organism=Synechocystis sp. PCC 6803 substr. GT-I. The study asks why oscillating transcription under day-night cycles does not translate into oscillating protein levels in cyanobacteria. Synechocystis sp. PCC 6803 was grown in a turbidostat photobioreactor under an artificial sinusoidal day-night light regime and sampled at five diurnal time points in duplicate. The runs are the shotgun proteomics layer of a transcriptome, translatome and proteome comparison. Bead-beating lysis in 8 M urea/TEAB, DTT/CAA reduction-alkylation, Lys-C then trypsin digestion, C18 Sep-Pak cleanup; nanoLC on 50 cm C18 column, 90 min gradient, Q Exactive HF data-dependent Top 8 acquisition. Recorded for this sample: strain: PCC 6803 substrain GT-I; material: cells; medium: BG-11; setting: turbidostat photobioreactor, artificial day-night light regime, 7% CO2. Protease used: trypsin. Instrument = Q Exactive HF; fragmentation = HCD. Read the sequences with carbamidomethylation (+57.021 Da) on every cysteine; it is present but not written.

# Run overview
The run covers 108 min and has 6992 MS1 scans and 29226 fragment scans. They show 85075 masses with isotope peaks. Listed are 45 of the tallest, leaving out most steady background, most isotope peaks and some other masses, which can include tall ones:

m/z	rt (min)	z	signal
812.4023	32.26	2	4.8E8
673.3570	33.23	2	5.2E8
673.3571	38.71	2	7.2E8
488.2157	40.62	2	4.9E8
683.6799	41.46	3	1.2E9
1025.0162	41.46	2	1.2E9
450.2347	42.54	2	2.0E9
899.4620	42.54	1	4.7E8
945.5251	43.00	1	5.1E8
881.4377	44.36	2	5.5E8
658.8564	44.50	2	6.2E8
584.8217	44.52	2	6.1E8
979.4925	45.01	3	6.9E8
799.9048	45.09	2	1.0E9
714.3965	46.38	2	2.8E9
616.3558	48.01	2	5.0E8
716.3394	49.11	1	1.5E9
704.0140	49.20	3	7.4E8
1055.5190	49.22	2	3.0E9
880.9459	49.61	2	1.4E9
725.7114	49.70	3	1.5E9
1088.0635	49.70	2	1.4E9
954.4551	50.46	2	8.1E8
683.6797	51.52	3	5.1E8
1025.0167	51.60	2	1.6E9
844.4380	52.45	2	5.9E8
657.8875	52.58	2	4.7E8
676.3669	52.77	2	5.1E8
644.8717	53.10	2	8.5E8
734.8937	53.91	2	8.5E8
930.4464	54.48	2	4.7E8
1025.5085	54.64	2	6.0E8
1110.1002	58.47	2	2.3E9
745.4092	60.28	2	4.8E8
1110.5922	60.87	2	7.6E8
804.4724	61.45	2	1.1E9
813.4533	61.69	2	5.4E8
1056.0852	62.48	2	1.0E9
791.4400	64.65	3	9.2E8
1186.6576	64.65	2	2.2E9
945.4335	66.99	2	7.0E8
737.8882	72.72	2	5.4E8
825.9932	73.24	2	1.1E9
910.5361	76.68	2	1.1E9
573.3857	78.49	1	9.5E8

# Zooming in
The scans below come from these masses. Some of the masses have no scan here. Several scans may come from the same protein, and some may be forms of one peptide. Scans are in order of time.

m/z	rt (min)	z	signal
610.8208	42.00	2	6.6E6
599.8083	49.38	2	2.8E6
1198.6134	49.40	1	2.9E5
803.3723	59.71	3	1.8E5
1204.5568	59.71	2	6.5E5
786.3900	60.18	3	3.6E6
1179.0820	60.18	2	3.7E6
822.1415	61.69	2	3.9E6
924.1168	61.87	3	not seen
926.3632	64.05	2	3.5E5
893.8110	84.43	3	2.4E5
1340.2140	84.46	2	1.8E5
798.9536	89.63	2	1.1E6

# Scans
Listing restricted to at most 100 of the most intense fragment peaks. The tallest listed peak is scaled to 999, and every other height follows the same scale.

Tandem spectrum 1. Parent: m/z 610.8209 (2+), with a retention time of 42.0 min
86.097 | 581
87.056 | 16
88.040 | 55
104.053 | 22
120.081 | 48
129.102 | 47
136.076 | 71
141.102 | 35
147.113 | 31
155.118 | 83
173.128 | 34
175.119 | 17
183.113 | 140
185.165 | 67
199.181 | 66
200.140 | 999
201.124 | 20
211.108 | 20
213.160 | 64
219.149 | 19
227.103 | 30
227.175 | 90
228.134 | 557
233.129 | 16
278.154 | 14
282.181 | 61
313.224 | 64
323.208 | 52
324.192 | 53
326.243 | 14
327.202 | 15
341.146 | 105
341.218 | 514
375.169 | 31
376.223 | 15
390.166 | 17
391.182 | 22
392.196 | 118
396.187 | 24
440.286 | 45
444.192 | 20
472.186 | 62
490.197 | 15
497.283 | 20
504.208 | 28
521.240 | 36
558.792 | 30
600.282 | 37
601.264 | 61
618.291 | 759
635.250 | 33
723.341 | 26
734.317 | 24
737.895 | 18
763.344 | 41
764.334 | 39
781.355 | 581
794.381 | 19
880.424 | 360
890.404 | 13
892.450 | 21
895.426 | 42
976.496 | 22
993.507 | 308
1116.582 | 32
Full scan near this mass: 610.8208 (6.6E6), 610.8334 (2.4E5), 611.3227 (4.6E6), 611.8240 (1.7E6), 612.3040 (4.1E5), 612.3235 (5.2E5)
Candidate: NLLVYPENMK, confident
Source protein: Adenylosuccinate lyase (purB, P74384)
Marked peaks: a2 (200.140), y5 (618.291), immonium L/I (86.097), y6 (781.355), b2 (228.134), b3 (341.218), y7 (880.424), y8 (993.507), y3 (392.196), internal PEN (341.146), internal LL (227.175), immonium Y (136.076), internal LV-CO (185.165), internal LL-CO (199.181), a3 (313.224), internal LV (213.160), internal PENM (472.186), y5-NH3 (601.264), b3-NH3 (324.192), b3-H2O (323.208), y1-H2O (129.102), b4 (440.286), y6-H2O (763.344), y6-NH3 (764.334), y5-H2O (600.282), y4 (521.240), y1 (147.113), y3-NH3 (375.169), internal PE (227.103), y4-NH3 (504.208), immonium M (104.053), y6²⁺ (391.182), b2-NH3 (211.108), internal YPE (390.166), a1 (87.056), internal LVY (376.223), y2 (278.154), internal LLV (326.243)

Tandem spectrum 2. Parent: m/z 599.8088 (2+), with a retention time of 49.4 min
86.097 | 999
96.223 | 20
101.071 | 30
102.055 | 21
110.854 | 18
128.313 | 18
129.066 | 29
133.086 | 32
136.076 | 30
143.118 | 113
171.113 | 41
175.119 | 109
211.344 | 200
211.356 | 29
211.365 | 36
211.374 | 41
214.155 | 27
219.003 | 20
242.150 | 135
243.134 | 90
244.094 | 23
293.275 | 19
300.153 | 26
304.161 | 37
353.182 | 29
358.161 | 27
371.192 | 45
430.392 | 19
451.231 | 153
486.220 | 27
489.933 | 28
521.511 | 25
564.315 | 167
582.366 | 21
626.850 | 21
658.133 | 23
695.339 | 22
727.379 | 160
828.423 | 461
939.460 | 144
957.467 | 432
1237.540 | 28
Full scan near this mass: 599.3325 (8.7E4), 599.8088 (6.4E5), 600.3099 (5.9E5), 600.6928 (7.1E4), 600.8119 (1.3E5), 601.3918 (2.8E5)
Candidate: AGIETYLFER, confident
Source protein: Geranylgeranyl diphosphate reductase (chlP, Q55087)
Marked peaks: immonium L/I (86.097), y6 (828.423), y7 (957.467), y4 (564.315), y5 (727.379), y3 (451.231), y7-H2O (939.460), b3 (242.150), internal GI-CO (143.118), y1 (175.119), internal IE (243.134), b4 (371.192), internal GI (171.113), y2 (304.161), immonium Y (136.076), a2 (101.071), b2 (129.066), b4-H2O (353.182), a3 (214.155), internal GIE (300.153), immonium E (102.055)

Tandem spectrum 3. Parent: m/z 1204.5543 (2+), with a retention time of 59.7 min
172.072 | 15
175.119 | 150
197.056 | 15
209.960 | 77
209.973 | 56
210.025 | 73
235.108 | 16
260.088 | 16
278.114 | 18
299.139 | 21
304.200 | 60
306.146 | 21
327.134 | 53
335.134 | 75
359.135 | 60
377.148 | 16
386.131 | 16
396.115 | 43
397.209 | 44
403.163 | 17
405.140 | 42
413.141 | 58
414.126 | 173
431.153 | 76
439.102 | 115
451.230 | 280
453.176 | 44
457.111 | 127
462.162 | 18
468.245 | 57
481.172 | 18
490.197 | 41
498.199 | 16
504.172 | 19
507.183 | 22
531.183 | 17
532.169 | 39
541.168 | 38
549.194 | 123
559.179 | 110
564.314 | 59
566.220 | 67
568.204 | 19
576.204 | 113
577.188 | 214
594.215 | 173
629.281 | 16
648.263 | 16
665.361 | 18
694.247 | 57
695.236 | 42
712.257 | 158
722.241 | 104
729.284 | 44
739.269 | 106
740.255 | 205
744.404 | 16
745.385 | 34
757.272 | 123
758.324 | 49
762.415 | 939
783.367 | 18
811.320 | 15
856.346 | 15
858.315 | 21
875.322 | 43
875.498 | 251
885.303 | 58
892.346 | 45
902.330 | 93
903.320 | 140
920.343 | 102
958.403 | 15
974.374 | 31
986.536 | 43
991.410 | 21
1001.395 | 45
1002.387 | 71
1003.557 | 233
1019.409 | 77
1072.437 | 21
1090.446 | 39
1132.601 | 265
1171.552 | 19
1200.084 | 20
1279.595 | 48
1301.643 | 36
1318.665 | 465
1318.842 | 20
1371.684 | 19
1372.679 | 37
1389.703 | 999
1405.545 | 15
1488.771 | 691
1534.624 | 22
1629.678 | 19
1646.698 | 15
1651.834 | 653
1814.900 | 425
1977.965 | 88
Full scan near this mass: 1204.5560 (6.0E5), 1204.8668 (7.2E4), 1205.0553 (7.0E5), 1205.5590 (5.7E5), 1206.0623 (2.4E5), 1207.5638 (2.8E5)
Candidate: SGDGNYYYVADAEQLPTIFER, confident
Source protein: Slr7060 protein (slr7060, Q6ZED8)
Marked peaks: y12 (1389.703), y6 (762.415), y13 (1488.771), y14 (1651.834), y11 (1318.665), y15 (1814.900), y3 (451.230), y9 (1132.601), y7 (875.498), y8 (1003.557), b6-NH3 (577.188), b7-NH3 (740.255), b6 (594.215), b5-NH3 (414.126), y1 (175.119), b8-NH3 (903.320), b7 (757.272), b6-H2O (576.204), b7-H2O (739.269), b8 (920.343), b8-H2O (902.330), y16 (1977.965), b9 (1019.409), b5 (431.153), internal GNY (335.134), b9-NH3 (1002.387), a6 (566.220), y4 (564.314), b5-H2O (413.141), internal EQLP (468.245), internal YY (327.134), a8 (892.346), b9-H2O (1001.395), a7 (729.284), y8-NH3 (986.536), internal YYY (490.197), b10 (1090.446), y12-NH3 (1372.679), y11-NH3 (1301.643), y6-NH3 (745.385), internal YY-CO (299.139), a9 (991.410), b10-H2O (1072.437), y12-H2O (1371.684), b15-NH3 (1629.678), y5 (665.361), internal NY (278.114), internal GNYY (498.199), b3 (260.088), y6-H2O (744.404), b15 (1646.698), internal GN (172.072), b13 (1405.545)

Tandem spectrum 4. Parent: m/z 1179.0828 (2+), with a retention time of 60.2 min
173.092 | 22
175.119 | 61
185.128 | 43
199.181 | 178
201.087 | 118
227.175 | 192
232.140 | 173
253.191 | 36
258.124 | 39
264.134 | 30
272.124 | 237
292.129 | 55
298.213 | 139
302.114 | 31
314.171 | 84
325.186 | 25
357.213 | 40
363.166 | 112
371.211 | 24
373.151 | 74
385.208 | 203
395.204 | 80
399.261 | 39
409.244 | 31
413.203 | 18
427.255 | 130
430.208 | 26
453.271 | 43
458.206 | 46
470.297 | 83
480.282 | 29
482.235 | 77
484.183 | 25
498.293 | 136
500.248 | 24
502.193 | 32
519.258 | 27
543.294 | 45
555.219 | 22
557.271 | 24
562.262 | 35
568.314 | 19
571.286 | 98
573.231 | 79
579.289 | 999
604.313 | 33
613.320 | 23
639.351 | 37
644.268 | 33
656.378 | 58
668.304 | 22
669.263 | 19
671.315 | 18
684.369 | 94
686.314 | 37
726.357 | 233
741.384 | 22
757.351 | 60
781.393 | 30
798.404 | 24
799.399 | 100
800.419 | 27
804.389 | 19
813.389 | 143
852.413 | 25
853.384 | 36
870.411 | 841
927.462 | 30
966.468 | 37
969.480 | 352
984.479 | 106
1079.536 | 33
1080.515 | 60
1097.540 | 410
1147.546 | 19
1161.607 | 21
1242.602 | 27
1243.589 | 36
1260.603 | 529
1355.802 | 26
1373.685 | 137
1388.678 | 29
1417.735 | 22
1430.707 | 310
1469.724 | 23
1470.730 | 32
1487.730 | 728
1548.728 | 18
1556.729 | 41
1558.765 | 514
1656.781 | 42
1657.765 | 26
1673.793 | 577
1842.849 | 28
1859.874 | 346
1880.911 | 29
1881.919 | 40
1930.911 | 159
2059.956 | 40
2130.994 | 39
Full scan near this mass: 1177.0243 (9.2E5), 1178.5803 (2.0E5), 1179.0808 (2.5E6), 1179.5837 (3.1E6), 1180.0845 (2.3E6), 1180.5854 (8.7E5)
Candidate: LIAEAWDAGGLYQVGSFPSYGR, confident
Source protein: Glycogen operon protein GlgX (glgX, P73608)
Marked peaks: y5 (579.289), y8 (870.411), y16 (1673.793), y15 (1558.765), y10 (1097.540), y9 (969.480), y17 (1859.874), y13 (1430.707), internal AEA (272.124), y6 (726.357), internal IAEA (385.208), b2 (227.175), a2 (199.181), y2 (232.140), y18 (1930.911), y7 (813.389), b3 (298.213), y12 (1373.685), b5 (498.293), b4 (427.255), internal AE (201.087), b10 (984.479), b7 (799.399), b6 (684.369), internal IAE (314.171), a5 (470.297), y3 (395.204), y4 (482.235), internal AWD (373.151), y1 (175.119), y10-NH3 (1080.515), a6 (656.378), internal YQ (292.129), internal AEAW (458.206), internal IA (185.128), y19 (2059.956), internal AW (258.124), a4 (399.261), y20 (2130.994), b10-H2O (966.468), y8-NH3 (853.384), y5-NH3 (562.262), internal EAWD (502.193), b14-NH3 (1470.730), b4-H2O (409.244), internal WD (302.114), internal YQ-CO (264.134), b7-H2O (781.393), b9 (927.462), b13 (1388.678), b5-H2O (480.282), y17-NH3 (1842.849), internal AE-CO (173.092)

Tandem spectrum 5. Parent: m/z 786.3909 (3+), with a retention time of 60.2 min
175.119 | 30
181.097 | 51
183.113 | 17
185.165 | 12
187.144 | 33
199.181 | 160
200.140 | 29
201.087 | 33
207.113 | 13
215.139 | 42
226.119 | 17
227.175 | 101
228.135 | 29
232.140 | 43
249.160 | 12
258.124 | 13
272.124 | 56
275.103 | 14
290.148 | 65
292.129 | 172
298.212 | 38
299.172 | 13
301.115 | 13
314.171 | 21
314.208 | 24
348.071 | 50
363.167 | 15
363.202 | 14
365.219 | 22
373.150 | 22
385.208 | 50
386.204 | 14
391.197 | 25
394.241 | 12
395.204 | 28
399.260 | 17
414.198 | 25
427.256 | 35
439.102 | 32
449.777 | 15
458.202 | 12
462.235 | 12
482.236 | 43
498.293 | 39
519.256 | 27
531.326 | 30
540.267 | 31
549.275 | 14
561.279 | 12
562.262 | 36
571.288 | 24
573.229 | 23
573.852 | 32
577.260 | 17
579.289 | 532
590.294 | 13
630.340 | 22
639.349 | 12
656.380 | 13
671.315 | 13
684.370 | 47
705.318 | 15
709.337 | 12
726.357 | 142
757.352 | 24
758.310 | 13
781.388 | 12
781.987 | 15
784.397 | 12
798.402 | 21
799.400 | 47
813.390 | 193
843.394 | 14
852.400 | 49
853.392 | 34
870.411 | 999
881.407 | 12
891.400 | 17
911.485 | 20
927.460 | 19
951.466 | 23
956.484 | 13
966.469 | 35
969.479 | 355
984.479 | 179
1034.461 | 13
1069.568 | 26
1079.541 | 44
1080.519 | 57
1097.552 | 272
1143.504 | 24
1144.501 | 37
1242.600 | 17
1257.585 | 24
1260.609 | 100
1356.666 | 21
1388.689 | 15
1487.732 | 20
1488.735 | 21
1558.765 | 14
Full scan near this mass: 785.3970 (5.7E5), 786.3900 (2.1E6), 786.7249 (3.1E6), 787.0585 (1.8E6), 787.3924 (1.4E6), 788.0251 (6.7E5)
The same neutral mass as scan 4, in a different charge state and at about the same time. Shared peaks include scan 4's y3, y4, y5, y6, y7, y8, y9 and y15.
Candidate: LIAEAWDAGGLYQVGSFPSYGR, confident
Source protein: Glycogen operon protein GlgX (glgX, P73608)
Marked peaks: y8 (870.411), y5 (579.289), y9 (969.479), y7 (813.390), b10 (984.479), internal YQ (292.129), a2 (199.181), y6 (726.357), b2 (227.175), y5²⁺ (290.148), y10-NH3 (1080.519), internal AEA (272.124), internal IAEA (385.208), y8-H2O (852.400), b6 (684.370), b7 (799.400), y4 (482.236), y2 (232.140), b5 (498.293), b3 (298.212), y5-NH3 (562.262), b4 (427.256), b10-H2O (966.469), y8-NH3 (853.392), internal AE (201.087), y10-H2O²⁺ (540.267), y1 (175.119), internal QV (228.135), internal QV-CO (200.140), y3 (395.204), internal YQV (391.197), y9-H2O (951.466), internal AWD (373.150), y12-NH3 (1356.666), internal IAE (314.171), b9 (927.460), a4 (399.260), b13 (1388.689), y10²⁺ (549.275), y15 (1558.765), internal AGGL (299.172), internal AW (258.124), a6 (656.380), internal DAGG (301.115), a10 (956.484), internal GLYQ (462.235), y5-H2O (561.279), internal AEAW (458.202), b7-H2O (781.388), y6-NH3 (709.337)

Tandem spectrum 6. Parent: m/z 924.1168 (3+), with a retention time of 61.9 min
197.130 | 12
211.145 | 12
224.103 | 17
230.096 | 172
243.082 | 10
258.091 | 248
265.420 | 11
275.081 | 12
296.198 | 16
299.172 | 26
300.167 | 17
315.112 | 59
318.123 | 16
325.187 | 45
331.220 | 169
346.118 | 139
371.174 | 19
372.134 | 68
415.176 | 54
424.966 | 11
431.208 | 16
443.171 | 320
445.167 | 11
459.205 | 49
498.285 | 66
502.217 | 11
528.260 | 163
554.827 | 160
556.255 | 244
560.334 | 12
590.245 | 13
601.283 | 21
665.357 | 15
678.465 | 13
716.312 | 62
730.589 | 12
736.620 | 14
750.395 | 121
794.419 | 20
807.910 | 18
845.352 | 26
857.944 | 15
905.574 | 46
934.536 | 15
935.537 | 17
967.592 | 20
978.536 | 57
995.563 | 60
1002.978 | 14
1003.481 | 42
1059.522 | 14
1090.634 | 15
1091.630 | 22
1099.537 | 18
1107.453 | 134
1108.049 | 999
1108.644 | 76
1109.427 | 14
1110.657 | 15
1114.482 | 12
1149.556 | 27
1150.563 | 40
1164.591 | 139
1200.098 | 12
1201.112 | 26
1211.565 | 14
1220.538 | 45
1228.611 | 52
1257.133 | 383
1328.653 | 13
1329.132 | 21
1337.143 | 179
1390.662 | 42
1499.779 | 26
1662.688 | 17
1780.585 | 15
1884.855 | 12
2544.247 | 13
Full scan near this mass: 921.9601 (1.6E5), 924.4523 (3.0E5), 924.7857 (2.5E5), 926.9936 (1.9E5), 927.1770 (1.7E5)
Candidate: PCGGAIPLCMVDEFDLPPEIIDRR, confident
Source protein: Geranylgeranyl diphosphate reductase (chlP, Q55087)
Marked peaks: y18²⁺ (1108.049), y22²⁺ (1257.133), b5 (443.171), b2 (258.091), b6 (556.255), y23²⁺ (1337.143), a2 (230.096), y2 (331.220), a6 (528.260), y9²⁺ (554.827), y19²⁺ (1164.591), internal CGGA (346.118), y12²⁺ (750.395), y9 (1108.644), b4 (372.134), y8²⁺ (498.285), internal PLCMVD (716.312), y8 (995.563), b3 (315.112), y8-NH3 (978.536), a5 (415.176), y21²⁺ (1228.611), internal GGAI (299.172), y12 (1499.779), y9-NH3 (1091.630), internal PLCMV (601.283), internal PLC (371.174), y13²⁺ (807.910), y18-NH3²⁺ (1099.537), b15 (1662.688), y9-H2O (1090.634), y17²⁺ (1059.522), y16²⁺ (1002.978), y20²⁺ (1200.098), internal CGG (275.081), internal IP (211.145), internal PLCM (502.217)

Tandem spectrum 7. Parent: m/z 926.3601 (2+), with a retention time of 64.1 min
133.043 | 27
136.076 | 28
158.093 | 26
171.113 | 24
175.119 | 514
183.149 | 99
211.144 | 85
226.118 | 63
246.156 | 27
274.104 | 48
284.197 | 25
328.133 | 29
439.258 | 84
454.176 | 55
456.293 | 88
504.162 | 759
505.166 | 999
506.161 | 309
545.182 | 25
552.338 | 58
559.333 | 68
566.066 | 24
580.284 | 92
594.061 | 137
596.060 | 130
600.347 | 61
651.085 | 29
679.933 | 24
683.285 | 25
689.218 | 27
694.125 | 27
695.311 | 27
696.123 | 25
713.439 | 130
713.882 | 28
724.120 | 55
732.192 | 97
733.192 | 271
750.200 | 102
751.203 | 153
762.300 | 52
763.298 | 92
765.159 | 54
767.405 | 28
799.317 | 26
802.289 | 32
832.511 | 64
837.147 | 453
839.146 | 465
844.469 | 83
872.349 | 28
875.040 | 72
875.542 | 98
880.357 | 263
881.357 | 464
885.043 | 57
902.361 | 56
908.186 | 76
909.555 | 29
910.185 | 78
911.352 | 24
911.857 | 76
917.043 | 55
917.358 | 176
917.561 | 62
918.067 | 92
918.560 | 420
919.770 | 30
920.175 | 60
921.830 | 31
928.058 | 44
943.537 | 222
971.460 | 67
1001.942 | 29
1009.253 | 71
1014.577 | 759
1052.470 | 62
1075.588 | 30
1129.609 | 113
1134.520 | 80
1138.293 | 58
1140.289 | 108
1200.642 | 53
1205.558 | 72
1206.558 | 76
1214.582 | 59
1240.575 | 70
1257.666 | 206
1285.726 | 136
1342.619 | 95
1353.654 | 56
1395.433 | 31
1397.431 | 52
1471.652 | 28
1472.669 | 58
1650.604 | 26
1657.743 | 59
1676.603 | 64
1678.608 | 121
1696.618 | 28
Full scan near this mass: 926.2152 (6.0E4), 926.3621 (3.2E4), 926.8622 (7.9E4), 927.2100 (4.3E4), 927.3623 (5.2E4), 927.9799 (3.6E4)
Candidate: not identified

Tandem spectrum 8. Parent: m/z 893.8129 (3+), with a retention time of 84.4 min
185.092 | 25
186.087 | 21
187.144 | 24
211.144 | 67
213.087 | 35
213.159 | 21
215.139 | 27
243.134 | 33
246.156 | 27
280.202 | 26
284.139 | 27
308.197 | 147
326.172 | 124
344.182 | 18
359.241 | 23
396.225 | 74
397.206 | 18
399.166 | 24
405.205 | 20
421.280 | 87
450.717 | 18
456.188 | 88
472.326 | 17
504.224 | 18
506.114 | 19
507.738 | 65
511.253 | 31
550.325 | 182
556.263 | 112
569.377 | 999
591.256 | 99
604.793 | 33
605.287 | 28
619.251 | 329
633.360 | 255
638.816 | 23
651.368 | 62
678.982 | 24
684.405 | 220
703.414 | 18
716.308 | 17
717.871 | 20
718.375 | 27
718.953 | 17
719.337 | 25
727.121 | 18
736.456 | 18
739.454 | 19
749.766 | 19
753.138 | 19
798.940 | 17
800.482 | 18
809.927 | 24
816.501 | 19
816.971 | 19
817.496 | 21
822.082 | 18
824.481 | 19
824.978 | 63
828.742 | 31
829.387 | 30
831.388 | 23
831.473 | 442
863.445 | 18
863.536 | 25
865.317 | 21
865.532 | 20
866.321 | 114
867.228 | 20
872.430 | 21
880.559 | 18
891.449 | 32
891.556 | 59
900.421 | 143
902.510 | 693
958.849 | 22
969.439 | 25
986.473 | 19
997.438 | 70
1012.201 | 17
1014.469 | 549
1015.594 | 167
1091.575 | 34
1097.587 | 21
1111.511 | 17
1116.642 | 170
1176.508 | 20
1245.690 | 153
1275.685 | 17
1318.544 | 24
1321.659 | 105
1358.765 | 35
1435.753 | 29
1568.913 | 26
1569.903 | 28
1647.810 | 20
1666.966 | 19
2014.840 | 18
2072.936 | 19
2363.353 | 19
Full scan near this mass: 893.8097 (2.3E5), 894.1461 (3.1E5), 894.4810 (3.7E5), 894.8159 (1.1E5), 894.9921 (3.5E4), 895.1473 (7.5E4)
Candidate: DPWGYPLANPPLLETLAFDPILAR, probable
Source protein: Glycogen operon protein GlgX (glgX, P73608)
Marked peaks: y5 (569.377), y8 (902.510), b9 (1014.469), y7 (831.473), b5 (619.251), y6 (684.405), internal PPLLE (550.325), y10 (1116.642), y9 (1015.594), y11 (1245.690), internal PPL (308.197), b8 (900.421), internal DPI (326.172), b12 (1321.659), a5 (591.256), b4 (456.188), internal PPLL (421.280), internal PLAN (396.225), b9-NH3 (997.438), internal PL (211.144), internal PPLLET (651.368), b2 (213.087), y12 (1358.765), internal LE (243.134), b7 (829.387), y2 (246.156), internal PW (284.139), internal TL (215.139), y14 (1568.913), a2 (185.092), internal TL-CO (187.144), b3 (399.166), y3 (359.241), a8 (872.430), internal AN (186.087), b15-NH3 (1647.810), a9 (986.473), y15-H2O²⁺ (824.481), internal PWGY (504.224), internal LET (344.182), y4 (472.326), b6 (716.308)

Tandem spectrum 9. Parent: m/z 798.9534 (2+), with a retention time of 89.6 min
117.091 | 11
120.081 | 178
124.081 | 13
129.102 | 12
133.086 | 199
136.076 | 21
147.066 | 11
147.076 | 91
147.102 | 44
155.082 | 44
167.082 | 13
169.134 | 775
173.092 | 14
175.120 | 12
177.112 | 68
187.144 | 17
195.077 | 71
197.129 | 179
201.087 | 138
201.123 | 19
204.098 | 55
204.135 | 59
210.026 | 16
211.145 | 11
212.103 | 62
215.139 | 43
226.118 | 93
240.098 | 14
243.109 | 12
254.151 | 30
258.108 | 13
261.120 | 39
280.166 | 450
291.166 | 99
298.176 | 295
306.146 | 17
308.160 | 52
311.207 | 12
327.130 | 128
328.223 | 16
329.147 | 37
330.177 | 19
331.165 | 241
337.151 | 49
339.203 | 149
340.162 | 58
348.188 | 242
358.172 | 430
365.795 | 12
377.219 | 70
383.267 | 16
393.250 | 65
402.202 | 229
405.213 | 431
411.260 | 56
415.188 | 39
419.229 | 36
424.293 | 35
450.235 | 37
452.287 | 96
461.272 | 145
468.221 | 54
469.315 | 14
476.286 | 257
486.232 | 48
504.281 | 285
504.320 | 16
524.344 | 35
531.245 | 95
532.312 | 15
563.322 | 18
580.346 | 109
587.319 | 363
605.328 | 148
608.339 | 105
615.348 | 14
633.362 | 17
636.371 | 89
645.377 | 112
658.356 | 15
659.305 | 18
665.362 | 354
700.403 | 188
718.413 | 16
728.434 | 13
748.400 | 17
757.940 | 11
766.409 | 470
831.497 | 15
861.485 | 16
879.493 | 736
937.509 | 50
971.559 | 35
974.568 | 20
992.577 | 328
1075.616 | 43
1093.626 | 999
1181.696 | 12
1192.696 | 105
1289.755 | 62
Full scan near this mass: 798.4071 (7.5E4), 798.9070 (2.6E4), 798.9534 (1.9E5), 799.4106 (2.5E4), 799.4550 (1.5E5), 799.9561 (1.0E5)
Candidate: no confident match

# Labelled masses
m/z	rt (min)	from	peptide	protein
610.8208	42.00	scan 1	NLLVYPENMK	purB
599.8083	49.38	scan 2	AGIETYLFER	chlP
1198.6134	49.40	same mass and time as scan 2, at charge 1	AGIETYLFER	chlP
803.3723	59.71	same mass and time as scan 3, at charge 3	SGDGNYYYVADAEQLPTIFER	Slr7060 protein (Q6ZED8)
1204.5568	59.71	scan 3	SGDGNYYYVADAEQLPTIFER	Slr7060 protein (Q6ZED8)
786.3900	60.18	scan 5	LIAEAWDAGGLYQVGSFPSYGR	glgX
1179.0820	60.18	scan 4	LIAEAWDAGGLYQVGSFPSYGR	glgX
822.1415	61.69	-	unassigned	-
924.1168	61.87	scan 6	PCGGAIPLCMVDEFDLPPEIIDRR	chlP
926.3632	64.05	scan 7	unassigned	-
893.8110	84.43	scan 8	DPWGYPLANPPLLETLAFDPILAR	glgX
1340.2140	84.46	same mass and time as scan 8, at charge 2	DPWGYPLANPPLLETLAFDPILAR	glgX
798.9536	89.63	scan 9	unassigned	-

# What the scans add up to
- Scans 2 and 6: 2 peptides of Geranylgeranyl diphosphate reductase (chlP, Q55087). These scans cover residues 24-33 and 40-63 of its 407 residues.
- Scans 4, 5 and 8: 2 peptides of Glycogen operon protein GlgX (glgX, P73608). These scans cover residues 359-382 and 385-406 of its 707 residues.